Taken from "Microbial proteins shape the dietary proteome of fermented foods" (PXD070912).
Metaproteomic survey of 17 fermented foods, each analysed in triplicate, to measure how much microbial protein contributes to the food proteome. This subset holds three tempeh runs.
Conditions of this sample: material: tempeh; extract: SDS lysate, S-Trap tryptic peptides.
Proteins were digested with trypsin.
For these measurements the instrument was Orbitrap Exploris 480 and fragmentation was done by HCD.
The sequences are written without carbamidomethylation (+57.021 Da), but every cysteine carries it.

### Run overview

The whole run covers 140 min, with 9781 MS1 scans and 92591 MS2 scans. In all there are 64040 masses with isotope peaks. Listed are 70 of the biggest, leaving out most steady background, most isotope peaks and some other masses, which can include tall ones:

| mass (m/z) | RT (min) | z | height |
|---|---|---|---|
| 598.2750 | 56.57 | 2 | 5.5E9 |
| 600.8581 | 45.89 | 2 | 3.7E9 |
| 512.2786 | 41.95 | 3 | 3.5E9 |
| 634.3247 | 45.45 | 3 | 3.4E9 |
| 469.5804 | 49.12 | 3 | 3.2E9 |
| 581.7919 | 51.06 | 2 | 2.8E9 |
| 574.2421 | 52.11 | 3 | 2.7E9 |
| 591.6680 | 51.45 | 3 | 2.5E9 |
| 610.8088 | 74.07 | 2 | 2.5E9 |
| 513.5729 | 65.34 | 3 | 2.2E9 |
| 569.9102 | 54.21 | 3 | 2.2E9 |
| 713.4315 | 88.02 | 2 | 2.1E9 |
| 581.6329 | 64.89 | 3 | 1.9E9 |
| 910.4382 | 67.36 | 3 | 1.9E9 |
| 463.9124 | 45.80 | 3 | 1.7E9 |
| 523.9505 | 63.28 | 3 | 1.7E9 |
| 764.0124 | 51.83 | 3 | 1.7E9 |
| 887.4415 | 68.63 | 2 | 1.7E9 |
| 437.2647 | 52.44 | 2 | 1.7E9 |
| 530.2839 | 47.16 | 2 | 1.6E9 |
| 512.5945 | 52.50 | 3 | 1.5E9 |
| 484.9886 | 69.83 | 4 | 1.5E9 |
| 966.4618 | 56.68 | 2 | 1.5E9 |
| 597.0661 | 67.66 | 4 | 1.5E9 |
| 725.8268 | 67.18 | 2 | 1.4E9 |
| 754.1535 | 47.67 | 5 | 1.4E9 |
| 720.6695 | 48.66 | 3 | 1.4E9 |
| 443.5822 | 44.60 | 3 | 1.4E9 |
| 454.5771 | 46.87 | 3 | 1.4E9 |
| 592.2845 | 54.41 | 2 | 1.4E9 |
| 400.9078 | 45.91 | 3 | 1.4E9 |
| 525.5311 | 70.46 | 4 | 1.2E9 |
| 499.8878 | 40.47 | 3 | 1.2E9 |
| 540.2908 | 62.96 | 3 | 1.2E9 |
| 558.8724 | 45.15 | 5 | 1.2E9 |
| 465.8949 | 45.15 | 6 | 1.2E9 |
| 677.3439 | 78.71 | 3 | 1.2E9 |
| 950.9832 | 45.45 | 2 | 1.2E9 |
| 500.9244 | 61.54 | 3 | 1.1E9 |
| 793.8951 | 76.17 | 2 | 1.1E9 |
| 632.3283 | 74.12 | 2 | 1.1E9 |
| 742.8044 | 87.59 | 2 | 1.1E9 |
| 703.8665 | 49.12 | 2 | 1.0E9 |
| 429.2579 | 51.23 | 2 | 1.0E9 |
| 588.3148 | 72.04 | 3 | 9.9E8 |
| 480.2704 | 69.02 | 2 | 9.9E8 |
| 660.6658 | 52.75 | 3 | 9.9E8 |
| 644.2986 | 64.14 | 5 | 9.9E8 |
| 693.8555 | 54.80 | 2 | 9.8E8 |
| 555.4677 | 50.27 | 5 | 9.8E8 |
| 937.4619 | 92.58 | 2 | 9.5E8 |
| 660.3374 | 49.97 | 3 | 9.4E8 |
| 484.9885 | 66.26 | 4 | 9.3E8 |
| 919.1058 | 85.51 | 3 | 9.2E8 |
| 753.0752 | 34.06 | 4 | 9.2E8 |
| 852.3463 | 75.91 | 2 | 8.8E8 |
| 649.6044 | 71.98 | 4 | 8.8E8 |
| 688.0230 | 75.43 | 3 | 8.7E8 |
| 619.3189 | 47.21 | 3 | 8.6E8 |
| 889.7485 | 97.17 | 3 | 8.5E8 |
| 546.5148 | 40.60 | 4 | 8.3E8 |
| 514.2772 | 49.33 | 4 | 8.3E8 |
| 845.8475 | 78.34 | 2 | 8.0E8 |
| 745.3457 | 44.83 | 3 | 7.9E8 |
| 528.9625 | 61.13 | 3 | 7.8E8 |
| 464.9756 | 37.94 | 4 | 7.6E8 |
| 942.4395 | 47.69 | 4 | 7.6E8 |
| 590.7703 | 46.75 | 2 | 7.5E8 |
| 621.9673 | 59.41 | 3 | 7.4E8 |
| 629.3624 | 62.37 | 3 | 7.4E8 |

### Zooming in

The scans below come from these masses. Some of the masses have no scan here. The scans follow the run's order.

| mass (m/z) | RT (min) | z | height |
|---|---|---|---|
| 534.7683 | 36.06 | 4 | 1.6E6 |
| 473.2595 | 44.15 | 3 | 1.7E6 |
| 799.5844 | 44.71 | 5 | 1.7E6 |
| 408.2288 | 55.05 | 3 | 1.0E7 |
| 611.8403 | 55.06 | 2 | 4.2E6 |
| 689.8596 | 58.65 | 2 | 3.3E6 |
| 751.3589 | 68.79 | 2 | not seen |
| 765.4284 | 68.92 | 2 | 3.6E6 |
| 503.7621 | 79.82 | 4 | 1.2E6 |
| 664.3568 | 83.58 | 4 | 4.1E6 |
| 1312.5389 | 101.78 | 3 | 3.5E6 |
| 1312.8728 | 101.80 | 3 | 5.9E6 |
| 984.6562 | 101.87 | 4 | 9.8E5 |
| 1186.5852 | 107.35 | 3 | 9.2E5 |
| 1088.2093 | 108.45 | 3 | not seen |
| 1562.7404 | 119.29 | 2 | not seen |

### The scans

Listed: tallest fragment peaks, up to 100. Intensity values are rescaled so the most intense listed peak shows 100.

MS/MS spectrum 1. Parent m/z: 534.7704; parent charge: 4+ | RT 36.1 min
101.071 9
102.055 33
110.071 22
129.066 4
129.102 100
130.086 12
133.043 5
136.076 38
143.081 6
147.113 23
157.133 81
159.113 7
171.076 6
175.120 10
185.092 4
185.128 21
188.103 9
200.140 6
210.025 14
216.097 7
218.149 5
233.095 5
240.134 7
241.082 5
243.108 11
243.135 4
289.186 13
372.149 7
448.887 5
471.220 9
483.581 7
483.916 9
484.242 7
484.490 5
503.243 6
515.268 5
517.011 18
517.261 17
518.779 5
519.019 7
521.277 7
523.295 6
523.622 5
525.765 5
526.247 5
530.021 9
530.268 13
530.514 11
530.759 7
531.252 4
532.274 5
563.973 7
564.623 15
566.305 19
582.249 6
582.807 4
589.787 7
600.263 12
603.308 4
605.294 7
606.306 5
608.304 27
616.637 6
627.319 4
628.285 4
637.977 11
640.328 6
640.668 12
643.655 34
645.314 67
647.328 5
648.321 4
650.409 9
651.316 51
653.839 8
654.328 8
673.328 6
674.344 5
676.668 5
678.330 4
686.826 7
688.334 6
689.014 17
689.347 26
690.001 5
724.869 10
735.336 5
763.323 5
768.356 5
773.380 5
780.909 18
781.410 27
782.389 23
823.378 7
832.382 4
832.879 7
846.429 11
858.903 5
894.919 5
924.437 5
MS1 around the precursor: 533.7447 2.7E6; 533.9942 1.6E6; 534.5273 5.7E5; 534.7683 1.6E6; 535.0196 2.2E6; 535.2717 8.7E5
Possible sequences:
  ALEMKDAAKDRTAETTDAAK - secure
Fragment ions: 129.102 y1-H2O; 157.133 a2; 645.314 y12-NH3^2; 651.316 y18^3; 102.055 E immonium; 608.304 y17^3; 689.347 y13^2; 147.113 y1; 782.389 y15^2; 185.128 b2; 517.011 y19^4; 517.261 y19^4 13C; 689.014 y19^3; 564.623 y16^3; 530.268 precursor-H2O^4; 289.186 y3; 130.086 y1-NH3; 846.429 y16^2; 530.514 precursor-NH3^4; 724.869 y14^2; 483.916 y14^3 13C; 653.839 y12^2; 483.581 y14^3; 589.787 y11^2; 616.637 b17^3; 688.334 b6; 200.140 y2-H2O; 924.437 b17^2; 218.149 y2; 532.274 y10^2; 773.380 y15-H2O^2; 606.306 y6

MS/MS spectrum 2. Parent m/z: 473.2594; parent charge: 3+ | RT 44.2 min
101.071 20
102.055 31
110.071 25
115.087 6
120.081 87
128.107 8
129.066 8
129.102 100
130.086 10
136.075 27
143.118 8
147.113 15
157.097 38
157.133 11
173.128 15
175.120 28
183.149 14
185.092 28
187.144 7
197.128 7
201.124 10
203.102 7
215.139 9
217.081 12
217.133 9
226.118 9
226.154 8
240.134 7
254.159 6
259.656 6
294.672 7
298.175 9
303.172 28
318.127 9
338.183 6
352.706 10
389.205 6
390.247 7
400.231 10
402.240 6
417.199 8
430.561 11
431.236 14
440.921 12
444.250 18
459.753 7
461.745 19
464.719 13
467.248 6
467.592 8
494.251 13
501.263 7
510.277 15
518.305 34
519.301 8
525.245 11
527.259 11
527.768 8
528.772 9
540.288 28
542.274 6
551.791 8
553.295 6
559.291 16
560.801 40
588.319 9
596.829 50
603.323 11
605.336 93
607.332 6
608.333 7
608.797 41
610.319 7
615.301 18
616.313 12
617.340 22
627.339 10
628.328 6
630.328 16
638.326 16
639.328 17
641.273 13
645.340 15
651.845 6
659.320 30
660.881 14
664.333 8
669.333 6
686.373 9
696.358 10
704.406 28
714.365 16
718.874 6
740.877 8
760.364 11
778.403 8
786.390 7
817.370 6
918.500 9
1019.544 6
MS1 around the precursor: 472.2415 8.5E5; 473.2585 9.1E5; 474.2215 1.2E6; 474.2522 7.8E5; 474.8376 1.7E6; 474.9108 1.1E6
Possible sequences:
  SPITTDVVSGASKR - secure
Fragment ions: 605.336 y6; 560.801 y11^2; 157.097 a2; 518.305 y5; 303.172 y6^2; 175.120 y1; 704.406 y7; 185.092 b2; 617.340 y12^2; 615.301 b6; 444.250 y13^3; 714.365 b7; 510.277 y10^2; 696.358 b7-H2O; 352.706 y7^2; 627.339 int. PITTDV; 318.127 int. TTD; 298.175 b3; 918.500 y9; 686.373 a7; 551.791 y11-H2O^2; 417.199 int. TTDV; 459.753 y9^2; 608.333 y12-H2O^2; 390.247 y3; 402.240 y8^2; 1019.544 y10; 259.656 y5^2

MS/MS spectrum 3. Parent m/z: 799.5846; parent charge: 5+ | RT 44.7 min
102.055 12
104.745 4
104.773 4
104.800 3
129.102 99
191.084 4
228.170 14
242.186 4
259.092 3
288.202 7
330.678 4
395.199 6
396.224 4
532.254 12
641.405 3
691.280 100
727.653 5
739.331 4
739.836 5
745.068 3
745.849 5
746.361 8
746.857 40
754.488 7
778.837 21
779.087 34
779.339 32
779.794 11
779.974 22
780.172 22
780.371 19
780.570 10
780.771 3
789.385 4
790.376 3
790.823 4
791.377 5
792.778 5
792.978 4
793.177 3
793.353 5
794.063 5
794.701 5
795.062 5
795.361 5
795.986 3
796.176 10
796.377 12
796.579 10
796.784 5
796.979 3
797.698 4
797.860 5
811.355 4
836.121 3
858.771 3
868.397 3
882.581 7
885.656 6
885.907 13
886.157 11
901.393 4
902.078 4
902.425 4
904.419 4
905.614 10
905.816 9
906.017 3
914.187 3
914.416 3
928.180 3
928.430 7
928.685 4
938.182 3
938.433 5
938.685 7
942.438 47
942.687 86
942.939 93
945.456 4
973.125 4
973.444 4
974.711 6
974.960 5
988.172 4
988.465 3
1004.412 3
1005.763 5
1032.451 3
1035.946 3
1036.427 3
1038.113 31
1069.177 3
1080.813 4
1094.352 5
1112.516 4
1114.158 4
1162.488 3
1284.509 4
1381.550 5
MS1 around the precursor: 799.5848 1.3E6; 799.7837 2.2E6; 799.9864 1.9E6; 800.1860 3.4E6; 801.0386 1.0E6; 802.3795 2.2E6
Possible sequences:
  VKGGLSVIKPPTDEQQQRPQEEEEEEEDEKPQCK - probable
Fragment ions: 129.102 y1-H2O; 1038.113 y25^3; 228.170 b2; 532.254 y4; 102.055 E immonium; 796.377 precursor-NH3^5 13C; 796.176 precursor-NH3^5; 796.579 precursor-NH3^5 13C2; 754.488 b8; 882.581 b9; 395.199 y6^2; 1005.763 y24^3; 796.784 precursor-NH3^5 13C3; 901.393 y21^3; 1080.813 y26^3; 330.678 y5^2; 904.419 y7; 789.385 y6; 1069.177 b28^3; 795.986 precursor-H2O^5; 641.405 b7; 1162.488 y9; 858.771 b23^3

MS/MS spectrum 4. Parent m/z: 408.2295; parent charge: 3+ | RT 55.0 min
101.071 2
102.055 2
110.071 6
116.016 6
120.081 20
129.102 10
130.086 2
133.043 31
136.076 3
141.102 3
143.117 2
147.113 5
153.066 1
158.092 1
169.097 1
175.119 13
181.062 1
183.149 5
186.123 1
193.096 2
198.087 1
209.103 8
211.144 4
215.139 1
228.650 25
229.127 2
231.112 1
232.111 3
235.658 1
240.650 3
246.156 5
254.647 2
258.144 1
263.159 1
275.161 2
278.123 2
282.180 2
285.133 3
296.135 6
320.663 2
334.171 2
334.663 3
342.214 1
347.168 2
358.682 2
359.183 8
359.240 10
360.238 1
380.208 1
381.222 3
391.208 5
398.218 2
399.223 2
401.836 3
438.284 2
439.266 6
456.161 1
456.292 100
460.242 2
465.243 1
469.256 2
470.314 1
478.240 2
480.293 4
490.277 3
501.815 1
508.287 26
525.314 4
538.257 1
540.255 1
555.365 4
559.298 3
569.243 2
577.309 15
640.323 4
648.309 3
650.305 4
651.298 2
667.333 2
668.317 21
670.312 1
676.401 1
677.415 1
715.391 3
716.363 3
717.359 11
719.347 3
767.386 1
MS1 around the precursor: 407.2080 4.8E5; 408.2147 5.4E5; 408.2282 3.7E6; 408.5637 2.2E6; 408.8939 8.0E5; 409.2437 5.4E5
Possible sequences:
  AHSLVCVPLAR - secure
Fragment ions: 456.292 y4; 133.043 C(cam) immonium; 508.287 b5; 228.650 y4^2; 668.317 b6; 175.119 y1; 359.240 y3; 209.103 b2; 439.266 y4-NH3; 296.135 b3; 110.071 H immonium; 246.156 y2; 391.208 b4-H2O; 183.149 int. PL-CO; 555.365 y5; 480.293 a5; 650.305 b6-H2O; 640.323 a6; 211.144 int. PL; 490.277 b5-H2O; 334.663 b6^2; 715.391 y6; 278.123 b3-H2O; 254.647 b5^2; 399.223 y7-NH3^2; 282.180 int. PLA; 229.127 y2-NH3; 438.284 y4-H2O; 158.092 y1-NH3; 767.386 b7; 342.214 y3-NH3

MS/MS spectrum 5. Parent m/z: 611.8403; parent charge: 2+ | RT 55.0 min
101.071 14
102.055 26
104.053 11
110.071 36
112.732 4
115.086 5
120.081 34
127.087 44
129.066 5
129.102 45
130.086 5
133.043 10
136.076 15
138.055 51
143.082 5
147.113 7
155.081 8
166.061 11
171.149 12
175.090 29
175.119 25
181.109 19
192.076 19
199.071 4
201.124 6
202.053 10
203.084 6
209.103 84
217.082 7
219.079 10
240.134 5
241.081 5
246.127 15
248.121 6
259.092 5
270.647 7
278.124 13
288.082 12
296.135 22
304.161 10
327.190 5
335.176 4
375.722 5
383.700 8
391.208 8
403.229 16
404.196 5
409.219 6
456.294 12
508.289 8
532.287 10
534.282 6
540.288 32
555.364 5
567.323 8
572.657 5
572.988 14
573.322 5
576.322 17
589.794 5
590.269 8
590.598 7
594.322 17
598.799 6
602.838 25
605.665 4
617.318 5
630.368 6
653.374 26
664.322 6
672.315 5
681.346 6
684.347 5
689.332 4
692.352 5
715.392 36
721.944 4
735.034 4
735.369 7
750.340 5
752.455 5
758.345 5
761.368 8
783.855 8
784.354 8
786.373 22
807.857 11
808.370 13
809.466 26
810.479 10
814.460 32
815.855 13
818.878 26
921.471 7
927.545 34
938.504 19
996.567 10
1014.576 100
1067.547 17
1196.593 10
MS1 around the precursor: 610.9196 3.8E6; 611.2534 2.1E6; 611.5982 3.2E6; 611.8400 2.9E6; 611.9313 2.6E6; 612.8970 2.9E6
Same neutral mass as scan 4, at another charge and at about the same time. Recurring here: that scan's b2, b3, b5, y1, y4, y5 and y6.
Possible sequences:
  AHSLVCVPLAR - secure
Fragment ions: 1014.576 y9; 209.103 b2; 715.392 y6; 110.071 H immonium; 927.545 y8; 814.460 y7; 175.119 y1; 602.838 precursor-H2O^2; 296.135 b3; 181.109 a2; 576.322 y10^2; 278.124 b3-H2O; 456.294 y4; 996.567 y9-H2O; 133.043 C(cam) immonium; 391.208 b4-H2O; 508.289 b5; 409.219 b4; 555.364 y5
Looks chimeric with: AM[Oxidation]DGDMEEEGVLHVER [z=3] - 219.079 b2; 304.161 y2; 403.229 y3; 540.288 y4; 653.374 y5; 809.466 y7; 938.504 y8; 1067.547 y9; 1196.593 y10

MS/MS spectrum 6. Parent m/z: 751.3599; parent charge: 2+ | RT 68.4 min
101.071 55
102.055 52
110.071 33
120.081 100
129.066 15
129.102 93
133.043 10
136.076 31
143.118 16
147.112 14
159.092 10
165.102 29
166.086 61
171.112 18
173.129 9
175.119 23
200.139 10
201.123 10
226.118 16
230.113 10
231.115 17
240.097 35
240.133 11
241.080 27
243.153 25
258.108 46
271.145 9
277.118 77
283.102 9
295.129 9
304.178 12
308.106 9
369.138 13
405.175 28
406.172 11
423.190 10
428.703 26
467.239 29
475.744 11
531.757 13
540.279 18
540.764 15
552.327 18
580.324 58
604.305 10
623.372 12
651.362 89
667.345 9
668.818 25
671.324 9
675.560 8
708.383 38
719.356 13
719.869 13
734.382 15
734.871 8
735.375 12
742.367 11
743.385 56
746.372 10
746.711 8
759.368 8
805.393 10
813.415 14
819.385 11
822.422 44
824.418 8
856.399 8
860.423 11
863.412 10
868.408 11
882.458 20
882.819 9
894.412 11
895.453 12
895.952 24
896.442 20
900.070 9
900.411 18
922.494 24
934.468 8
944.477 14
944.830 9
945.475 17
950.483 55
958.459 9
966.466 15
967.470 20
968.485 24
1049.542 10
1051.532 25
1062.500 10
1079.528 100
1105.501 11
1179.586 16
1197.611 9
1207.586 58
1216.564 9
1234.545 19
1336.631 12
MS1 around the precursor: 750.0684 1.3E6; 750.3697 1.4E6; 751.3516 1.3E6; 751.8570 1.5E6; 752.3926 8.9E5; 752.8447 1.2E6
Possible sequences:
  RFYLAGNQEQEF - secure
Fragment ions: 120.081 F immonium; 1079.528 b9; 651.362 b5; 277.118 y2-H2O; 166.086 y1; 580.324 b4; 1207.586 b10; 950.483 b8; 101.071 Q immonium; 102.055 E immonium; 258.108 int. QE; 822.422 b7; 708.383 b6; 240.097 int. QE-H2O; 136.076 Y immonium; 467.239 b3; 405.175 y3-H2O; 668.818 b11^2; 1051.532 a9; 922.494 a8; 552.327 a4; 1179.586 a10; 129.066 int. AG; 531.757 b9-NH3^2; 1336.631 b11; 304.178 b2; 475.744 b8^2; 423.190 y3; 805.393 b7-NH3; 1062.500 b9-NH3; 230.113 int. QE-CO; 295.129 y2

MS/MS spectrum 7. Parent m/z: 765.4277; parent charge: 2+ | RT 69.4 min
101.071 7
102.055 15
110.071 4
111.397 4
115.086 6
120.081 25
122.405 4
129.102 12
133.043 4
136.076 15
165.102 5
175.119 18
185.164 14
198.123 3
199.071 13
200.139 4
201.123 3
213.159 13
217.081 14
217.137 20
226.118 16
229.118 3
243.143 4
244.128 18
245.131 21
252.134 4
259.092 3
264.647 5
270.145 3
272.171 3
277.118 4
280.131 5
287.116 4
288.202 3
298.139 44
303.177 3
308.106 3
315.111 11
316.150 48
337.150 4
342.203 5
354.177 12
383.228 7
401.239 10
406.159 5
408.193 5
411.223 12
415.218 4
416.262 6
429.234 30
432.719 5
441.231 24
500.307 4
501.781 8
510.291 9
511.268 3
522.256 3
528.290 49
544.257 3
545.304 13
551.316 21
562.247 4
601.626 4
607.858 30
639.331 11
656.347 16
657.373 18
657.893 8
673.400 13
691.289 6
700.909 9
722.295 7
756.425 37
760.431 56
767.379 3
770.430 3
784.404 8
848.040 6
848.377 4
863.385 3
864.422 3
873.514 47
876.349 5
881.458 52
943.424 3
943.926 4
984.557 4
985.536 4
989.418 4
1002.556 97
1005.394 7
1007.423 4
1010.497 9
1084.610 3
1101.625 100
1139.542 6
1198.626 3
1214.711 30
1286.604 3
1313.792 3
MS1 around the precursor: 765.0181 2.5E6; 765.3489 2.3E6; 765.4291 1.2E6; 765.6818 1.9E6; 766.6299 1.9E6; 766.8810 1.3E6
Possible sequences:
  ESVIVEISKEQIR - secure
Fragment ions: 1101.625 y9; 1002.556 y8; 760.431 y6; 316.150 b3; 873.514 y7; 298.139 b3-H2O; 756.425 precursor-H2O^2; 429.234 b4; 607.858 y10^2; 1214.711 y10; 551.316 y9^2; 175.119 y1; 102.055 a1; 185.164 int. VI-CO; 217.081 b2; 673.400 y5; 213.159 int. VI; 199.071 b2-H2O; 545.304 y4; 411.223 b4-H2O; 639.331 b6-H2O; 401.239 a4; 510.291 b5-H2O; 700.909 y12^2; 501.781 y8^2; 101.071 Q immonium; 416.262 y3; 342.203 int. IVE; 985.536 y8-NH3; 288.202 y2; 229.118 int. VE; 201.123 int. IS; 770.430 b7

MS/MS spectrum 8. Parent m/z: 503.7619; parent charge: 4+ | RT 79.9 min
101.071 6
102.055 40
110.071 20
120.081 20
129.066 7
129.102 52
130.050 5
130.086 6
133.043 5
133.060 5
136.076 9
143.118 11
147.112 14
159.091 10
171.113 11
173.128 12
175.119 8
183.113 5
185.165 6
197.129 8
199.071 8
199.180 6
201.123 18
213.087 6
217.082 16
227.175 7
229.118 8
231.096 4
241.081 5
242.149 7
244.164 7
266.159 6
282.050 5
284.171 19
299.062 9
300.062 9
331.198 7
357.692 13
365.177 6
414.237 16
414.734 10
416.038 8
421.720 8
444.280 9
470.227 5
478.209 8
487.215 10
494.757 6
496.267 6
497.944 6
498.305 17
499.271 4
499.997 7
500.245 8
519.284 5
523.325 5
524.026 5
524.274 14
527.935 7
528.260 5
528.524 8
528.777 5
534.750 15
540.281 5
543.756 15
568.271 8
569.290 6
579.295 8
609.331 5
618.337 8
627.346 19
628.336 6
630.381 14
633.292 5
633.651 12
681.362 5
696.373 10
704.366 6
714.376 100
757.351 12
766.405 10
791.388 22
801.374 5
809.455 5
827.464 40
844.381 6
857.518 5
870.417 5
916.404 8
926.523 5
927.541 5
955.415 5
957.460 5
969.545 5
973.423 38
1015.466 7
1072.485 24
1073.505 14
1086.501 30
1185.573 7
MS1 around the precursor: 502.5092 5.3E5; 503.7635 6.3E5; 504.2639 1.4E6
Possible sequences:
  EDKIDILVELTGHTAN[Deamidated]N[Deamidated]K - uncertain
Fragment ions: 714.376 b6; 129.102 y1-H2O; 827.464 b7; 102.055 a1; 1086.501 y10; 110.071 H immonium; 217.082 a2; 543.756 y10^2; 534.750 y10-H2O^2; 147.112 y1; 357.692 b6^2; 1185.573 y11; 844.381 y8; 130.086 y1-NH3; 628.336 y17^3; 470.227 y9-H2O^2; 926.523 b8; 519.284 b9-H2O^2; 957.460 y9; 809.455 b7-H2O

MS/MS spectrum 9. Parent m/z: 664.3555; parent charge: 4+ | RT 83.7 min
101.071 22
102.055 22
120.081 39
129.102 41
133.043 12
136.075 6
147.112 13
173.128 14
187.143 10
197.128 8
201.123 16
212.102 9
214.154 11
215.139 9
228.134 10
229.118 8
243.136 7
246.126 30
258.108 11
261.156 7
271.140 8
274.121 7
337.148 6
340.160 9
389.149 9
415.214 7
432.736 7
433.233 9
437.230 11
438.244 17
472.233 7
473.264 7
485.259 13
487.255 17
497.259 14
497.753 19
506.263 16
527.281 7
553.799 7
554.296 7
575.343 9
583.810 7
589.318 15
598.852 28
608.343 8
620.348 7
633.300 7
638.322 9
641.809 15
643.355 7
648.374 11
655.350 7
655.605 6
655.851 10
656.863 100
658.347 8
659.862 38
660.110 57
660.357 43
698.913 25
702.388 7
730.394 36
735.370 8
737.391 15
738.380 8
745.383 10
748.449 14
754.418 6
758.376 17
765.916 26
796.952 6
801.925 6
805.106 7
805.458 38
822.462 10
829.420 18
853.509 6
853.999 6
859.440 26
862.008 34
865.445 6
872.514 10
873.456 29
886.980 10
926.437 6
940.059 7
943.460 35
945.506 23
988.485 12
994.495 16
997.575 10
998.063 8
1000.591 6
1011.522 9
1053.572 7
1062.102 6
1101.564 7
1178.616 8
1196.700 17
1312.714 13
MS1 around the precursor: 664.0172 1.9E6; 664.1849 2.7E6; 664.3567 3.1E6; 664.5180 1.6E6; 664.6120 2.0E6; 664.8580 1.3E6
Possible sequences:
  QIERQVQELAFPGSAQDVERLLK - probable
Fragment ions: 656.863 y12^2; 660.110 precursor-NH3^4; 660.357 precursor-NH3^4 13C; 129.102 y1-H2O; 120.081 F immonium; 659.862 precursor-H2O^4; 730.394 y13^2; 765.916 y14^2; 102.055 E immonium; 101.071 a1; 497.753 b8-NH3^2; 438.244 y12^3; 201.123 int. VE-CO; 994.495 b8-NH3; 506.263 b8^2; 589.318 b10-H2O^2; 737.391 b6-NH3; 497.259 b8-H2O^2; 147.112 y1; 1312.714 y12; 258.108 int. QE; 214.154 a2; 822.462 y15^2; 187.143 y3^2; 228.134 int. QV; 886.980 y16^2; 872.514 y7; 215.139 int. IE-CO; 433.233 b7-NH3^2; 1011.522 b8; 638.322 b5-NH3; 229.118 int. VE; 608.343 y11^2; 1178.616 b10-NH3; 805.106 y21^3; 655.350 b5; 554.296 b9-NH3^2; 553.799 b9-H2O^2; 432.736 b7-H2O^2; 243.136 int. IE; 865.445 b7-NH3; 754.418 b6
Looks chimeric with: FRLPEDANPNQISCTLENGVLNVTVPKVEKKPENK [z=6] - 261.156 y2; 643.355 b5; 758.376 b6; 829.420 b7; 943.460 b8; 1196.700 y10

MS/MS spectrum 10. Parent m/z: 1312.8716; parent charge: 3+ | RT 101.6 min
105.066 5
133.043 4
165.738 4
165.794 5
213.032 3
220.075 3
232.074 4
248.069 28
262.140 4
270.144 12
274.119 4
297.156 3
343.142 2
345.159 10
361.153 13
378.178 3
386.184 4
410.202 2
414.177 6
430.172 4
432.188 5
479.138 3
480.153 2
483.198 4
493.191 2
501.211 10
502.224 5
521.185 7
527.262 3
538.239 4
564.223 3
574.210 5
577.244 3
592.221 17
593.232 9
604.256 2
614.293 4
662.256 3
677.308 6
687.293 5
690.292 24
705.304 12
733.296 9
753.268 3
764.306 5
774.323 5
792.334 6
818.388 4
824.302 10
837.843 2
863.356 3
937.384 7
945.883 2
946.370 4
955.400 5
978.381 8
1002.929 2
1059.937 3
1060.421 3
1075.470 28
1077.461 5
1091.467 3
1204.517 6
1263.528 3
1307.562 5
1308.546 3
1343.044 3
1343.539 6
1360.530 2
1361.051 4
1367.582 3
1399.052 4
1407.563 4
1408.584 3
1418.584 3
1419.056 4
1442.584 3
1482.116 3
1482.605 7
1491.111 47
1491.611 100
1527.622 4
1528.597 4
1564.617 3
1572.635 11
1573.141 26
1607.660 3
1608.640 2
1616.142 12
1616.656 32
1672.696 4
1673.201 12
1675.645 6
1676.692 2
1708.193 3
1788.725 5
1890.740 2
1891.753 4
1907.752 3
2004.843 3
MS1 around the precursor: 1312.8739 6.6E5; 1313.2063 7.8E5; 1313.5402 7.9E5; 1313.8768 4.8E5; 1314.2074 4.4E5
Possible sequences:
  SCICALSYPAQCFCVDITDFCYEPCKPSEDDK picked at isotope +1 - favoured
  SCICALSYPAQ[Deamidated]CFCVDITDFCYEPCKPSEDDK - outside chance
The extra dalton could be deamidation or an isotope peak.
Fragment ions, taking the likeliest candidate: 1491.611 y24^2 13C; 1491.111 y24^2; 1616.656 y26^2 13C; 1075.470 y9; 248.069 b2; 1573.141 y25^2 13C; 690.292 y6; 592.221 b5; 361.153 b3; 705.304 b6; 1616.142 y26^2; 1673.201 y27^2 13C; 1572.635 y25^2; 345.159 int. ICA; 593.232 y5; 937.384 b8-H2O; 1482.605 y24-NH3^2; 521.185 b4; 1343.539 y21^2 13C; 677.308 a6; 792.334 b7; 1204.517 y10; 774.323 b7-H2O; 574.210 b5-H2O; 764.306 y12^2; 687.293 b6-H2O; 432.188 int. CALS; 955.400 b8; 262.140 y2; 1672.696 y27^2; 232.074 int. CA; 818.388 y7; 133.043 C(cam) immonium; 1527.622 y12; 386.184 int. PCK; 538.239 y9^2; 1891.753 y15 13C; 1059.937 y17^2; 1343.044 y21^2; 1607.660 y26-NH3^2; 564.223 a5; 1482.116 y24-H2O^2; 297.156 int. PAQ; 1442.584 y23^2; 1367.582 y11; 1708.193 y28^2; 220.075 a2; 1890.740 y15; 604.256 int. PAQCF; 343.142 b3-H2O; 493.191 a4; 837.843 y13^2; 945.883 y15^2

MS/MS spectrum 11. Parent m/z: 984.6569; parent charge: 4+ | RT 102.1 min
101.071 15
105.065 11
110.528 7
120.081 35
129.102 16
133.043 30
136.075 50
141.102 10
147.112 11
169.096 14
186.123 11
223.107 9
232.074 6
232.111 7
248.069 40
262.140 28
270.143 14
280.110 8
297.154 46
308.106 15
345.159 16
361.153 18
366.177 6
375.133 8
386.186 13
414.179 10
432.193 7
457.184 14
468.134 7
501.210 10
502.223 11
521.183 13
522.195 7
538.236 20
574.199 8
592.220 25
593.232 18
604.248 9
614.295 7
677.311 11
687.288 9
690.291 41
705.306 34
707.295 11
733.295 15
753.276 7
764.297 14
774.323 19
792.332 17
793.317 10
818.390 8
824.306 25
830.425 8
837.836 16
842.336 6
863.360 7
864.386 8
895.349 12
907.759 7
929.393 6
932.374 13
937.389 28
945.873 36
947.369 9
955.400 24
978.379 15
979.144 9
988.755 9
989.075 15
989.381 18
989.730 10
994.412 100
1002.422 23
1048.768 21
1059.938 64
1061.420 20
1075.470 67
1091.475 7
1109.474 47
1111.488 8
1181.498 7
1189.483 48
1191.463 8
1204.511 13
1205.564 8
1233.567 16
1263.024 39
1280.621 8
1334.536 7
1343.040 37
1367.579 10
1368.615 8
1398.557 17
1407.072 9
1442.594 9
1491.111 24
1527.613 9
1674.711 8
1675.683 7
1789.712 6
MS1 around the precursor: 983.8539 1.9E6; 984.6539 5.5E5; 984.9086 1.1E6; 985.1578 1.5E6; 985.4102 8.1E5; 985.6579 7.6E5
Possible sequences:
  SCICALSYPAQCFCVDITDFCYEPCKPSEDDK - secure
Fragment ions: 994.412 y24^3; 1075.470 y9; 1059.938 y17^2; 136.075 Y immonium; 1189.483 y19^2; 1109.474 y18^2; 297.154 int. PAQ; 690.291 y6; 248.069 b2; 1263.024 y20^2; 1343.040 y21^2; 945.873 y15^2; 120.081 F immonium; 705.306 b6; 133.043 C(cam) immonium; 262.140 y2; 937.389 b8-H2O; 592.220 b5; 1491.111 y24^2; 955.400 b8; 1002.422 y16^2; 1048.768 y25^3; 538.236 y9^2; 774.323 b7-H2O; 361.153 b3; 593.232 y5; 792.332 b7; 1398.557 y22-NH3^2; 837.836 y13^2; 129.102 y1-H2O; 345.159 int. ICA; 308.106 int. CF; 101.071 Q immonium; 169.096 int. PA; 764.297 y12^2; 457.184 int. PAQC; 1204.511 y10; 386.186 int. PCK; 521.183 b4; 895.349 y14^2; 147.112 y1; 677.311 a6; 141.102 int. PA-CO; 793.317 y19^3; 1367.579 y11; 1442.594 y23^2; 687.288 b6-H2O; 1527.613 y12; 1407.072 y22^2; 280.110 int. CF-CO; 1674.711 y13; 818.390 y7; 375.133 int. CVD; 468.134 int. CFC; 432.193 int. CALS; 1334.536 y21-NH3^2; 842.336 y20^3; 232.074 int. CA; 1789.712 y14

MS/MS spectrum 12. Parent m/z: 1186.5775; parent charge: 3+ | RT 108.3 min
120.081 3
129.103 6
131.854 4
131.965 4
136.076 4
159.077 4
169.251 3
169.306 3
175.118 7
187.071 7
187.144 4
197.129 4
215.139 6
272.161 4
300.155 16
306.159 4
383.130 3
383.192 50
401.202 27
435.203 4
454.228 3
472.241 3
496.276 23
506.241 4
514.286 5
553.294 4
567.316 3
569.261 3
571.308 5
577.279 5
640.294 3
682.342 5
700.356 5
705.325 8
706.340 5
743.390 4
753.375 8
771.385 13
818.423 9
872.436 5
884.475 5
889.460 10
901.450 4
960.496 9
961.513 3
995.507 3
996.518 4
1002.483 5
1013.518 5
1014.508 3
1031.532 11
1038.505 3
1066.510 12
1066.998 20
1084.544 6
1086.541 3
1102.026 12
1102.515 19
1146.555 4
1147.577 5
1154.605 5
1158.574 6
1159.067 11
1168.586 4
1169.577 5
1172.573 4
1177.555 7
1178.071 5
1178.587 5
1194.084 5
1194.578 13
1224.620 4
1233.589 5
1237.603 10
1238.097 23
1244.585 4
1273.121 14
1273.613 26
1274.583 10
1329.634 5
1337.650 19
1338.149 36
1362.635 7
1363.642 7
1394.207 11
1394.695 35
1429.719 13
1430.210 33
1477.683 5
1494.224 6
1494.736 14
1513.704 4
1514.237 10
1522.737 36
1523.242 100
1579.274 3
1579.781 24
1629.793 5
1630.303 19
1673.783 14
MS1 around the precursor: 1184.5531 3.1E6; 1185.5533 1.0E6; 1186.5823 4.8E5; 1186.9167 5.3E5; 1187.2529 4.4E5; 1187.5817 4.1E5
Possible sequences:
  DAITIGEALEASAIAGASDKPVDESDAAAIQAAEMR - secure
Fragment ions: 1523.242 y31^2 13C; 383.192 b4-H2O; 1338.149 y27^2 13C; 1522.737 y31^2; 1430.210 y29^2 13C; 401.202 b4; 1273.613 y26^2 13C; 496.276 b5-H2O; 1238.097 y25^2 13C; 1337.650 y27^2; 300.155 b3; 1494.736 y30^2 13C; 1273.121 y26^2; 1673.783 y16; 1194.578 y24^2 13C; 1429.719 y29^2; 771.385 b8; 1102.026 y22^2; 1066.510 y21^2; 1159.067 y23^2 13C; 1031.532 y10; 1237.603 y25^2; 1514.237 y31-NH3^2; 889.460 y8; 818.423 y7; 960.496 y9; 753.375 b8-H2O; 705.325 y6; 187.071 b2; 175.118 y1; 1363.642 y13 13C; 1362.635 y13; 1084.544 b11; 1494.224 y30^2; 215.139 int. IT; 1158.574 y23^2; 872.436 y8-NH3; 577.279 y5; 1013.518 b10; 1194.084 y24^2; 1002.483 y19^2; 1233.589 y12; 700.356 b7; 884.475 b9; 1477.683 y14; 571.308 b6; 682.342 b7-H2O; 1629.793 y33^2; 514.286 b5; 435.203 y3; 187.144 int. IT-CO; 306.159 y2; 901.450 y17^2; 996.518 b10-H2O 13C; 197.129 int. PV; 553.294 b6-H2O; 506.241 y4; 1146.555 y11; 272.161 a3; 1513.704 y31-H2O^2; 1224.620 b13-H2O; 743.390 a8; 159.077 a2; 995.507 b10-H2O; 1014.508 y10-NH3; 472.241 y9-NH3^2; 1579.274 y32^2

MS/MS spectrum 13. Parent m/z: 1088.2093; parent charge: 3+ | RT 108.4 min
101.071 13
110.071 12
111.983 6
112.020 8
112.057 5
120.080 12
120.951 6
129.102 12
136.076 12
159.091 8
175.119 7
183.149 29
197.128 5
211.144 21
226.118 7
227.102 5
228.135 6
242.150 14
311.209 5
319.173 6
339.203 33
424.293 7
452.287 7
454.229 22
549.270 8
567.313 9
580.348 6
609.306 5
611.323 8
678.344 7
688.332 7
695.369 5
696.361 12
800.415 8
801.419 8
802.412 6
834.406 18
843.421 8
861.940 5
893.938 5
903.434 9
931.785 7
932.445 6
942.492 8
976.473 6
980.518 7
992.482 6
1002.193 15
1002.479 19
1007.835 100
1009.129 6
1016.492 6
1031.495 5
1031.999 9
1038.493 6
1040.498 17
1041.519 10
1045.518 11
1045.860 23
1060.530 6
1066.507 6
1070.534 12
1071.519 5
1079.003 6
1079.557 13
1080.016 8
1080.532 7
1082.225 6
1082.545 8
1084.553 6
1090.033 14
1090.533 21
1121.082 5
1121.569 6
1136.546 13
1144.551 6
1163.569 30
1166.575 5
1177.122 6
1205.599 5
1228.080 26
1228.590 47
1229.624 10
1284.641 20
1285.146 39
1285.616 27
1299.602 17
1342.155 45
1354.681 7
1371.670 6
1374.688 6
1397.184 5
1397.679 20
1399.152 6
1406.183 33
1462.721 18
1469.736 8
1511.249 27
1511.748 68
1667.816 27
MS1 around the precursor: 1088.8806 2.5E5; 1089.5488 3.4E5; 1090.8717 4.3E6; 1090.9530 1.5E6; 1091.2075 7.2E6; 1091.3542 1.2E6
Possible sequences: not identified

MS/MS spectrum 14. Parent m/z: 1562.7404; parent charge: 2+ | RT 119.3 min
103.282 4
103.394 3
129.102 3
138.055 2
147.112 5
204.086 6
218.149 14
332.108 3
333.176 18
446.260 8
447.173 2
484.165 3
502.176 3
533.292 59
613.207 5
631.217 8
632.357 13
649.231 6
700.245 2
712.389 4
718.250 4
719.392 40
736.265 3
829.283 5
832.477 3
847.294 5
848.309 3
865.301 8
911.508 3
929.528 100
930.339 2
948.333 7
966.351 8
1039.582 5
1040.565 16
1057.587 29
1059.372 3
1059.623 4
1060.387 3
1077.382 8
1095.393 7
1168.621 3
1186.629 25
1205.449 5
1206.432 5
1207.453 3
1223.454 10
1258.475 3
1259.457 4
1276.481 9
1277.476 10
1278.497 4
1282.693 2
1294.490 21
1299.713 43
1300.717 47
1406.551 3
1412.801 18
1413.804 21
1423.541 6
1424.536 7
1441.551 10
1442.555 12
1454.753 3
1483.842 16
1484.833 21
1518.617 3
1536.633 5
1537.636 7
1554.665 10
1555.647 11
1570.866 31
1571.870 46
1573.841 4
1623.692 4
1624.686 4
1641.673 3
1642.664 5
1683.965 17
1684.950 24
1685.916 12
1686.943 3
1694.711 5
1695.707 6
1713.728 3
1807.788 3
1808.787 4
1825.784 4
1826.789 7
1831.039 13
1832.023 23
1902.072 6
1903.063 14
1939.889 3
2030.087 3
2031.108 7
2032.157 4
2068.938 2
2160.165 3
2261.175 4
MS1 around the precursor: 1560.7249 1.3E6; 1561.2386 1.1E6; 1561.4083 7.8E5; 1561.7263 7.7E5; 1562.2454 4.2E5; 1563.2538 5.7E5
Possible sequences:
  SDESTESETEQAFLSAILEQPISVSIDAK - probable
Fragment ions: 929.528 y9; 533.292 y5; 1300.717 y12 13C; 1571.870 y15 13C; 1299.713 y12; 719.392 y7; 1570.866 y15; 1057.587 y10; 1186.629 y11; 1413.804 y13 13C; 1294.490 b12; 1484.833 y14 13C; 333.176 y3; 1412.801 y13; 1683.965 y16; 1040.565 y10-NH3; 1483.842 y14; 218.149 y2; 1903.063 y18 13C; 632.357 y6; 1442.555 b13 13C; 1223.454 b11; 1277.476 b12-NH3; 1441.551 b13; 1276.481 b12-H2O; 1077.382 b10-H2O; 631.217 b6-H2O; 865.301 b8; 446.260 y4; 966.351 b9; 1537.636 b14-H2O 13C; 1826.789 b17 13C; 948.333 b9-H2O; 1095.393 b10; 1424.536 b13-NH3; 1902.072 y18; 649.231 b6; 1423.541 b13-H2O; 1695.707 b16-H2O 13C; 1205.449 b11-H2O; 847.294 b8-H2O; 1039.582 y10-H2O; 1536.633 b14-H2O; 1206.432 b11-NH3; 1694.711 b16-H2O; 147.112 y1; 1642.664 b15 13C; 718.250 b7-H2O; 1825.784 b17; 1808.787 b17-NH3; 1168.621 y11-H2O; 736.265 b7; 832.477 y8; 332.108 b3; 129.102 y1-H2O; 911.508 y9-H2O; 1641.673 b15; 502.176 b5-H2O; 1807.788 b17-H2O; 1282.693 y12-NH3; 447.173 int. ESTE

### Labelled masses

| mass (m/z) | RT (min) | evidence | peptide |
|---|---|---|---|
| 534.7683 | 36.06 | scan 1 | ALEMKDAAKDRTAETTDAAK |
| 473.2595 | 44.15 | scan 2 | SPITTDVVSGASKR |
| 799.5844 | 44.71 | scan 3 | VKGGLSVIKPPTDEQQQRPQEEEEEEEDEKPQCK |
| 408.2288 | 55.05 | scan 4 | AHSLVCVPLAR |
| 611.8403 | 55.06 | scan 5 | AHSLVCVPLAR |
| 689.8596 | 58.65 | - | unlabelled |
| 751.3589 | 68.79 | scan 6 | RFYLAGNQEQEF |
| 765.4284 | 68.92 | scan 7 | ESVIVEISKEQIR |
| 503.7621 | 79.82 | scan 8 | EDKIDILVELTGHTAN[Deamidated]N[Deamidated]K (only a guess) |
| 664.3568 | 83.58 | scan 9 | QIERQVQELAFPGSAQDVERLLK |
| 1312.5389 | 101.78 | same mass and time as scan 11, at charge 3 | SCICALSYPAQCFCVDITDFCYEPCKPSEDDK |
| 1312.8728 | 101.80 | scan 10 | SCICALSYPAQCFCVDITDFCYEPCKPSEDDK picked at isotope +1 (uncertain) |
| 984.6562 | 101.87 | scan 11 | SCICALSYPAQCFCVDITDFCYEPCKPSEDDK |
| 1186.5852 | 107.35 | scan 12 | DAITIGEALEASAIAGASDKPVDESDAAAIQAAEMR |
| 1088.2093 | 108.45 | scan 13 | unlabelled |
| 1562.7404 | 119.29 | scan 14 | SDESTESETEQAFLSAILEQPISVSIDAK |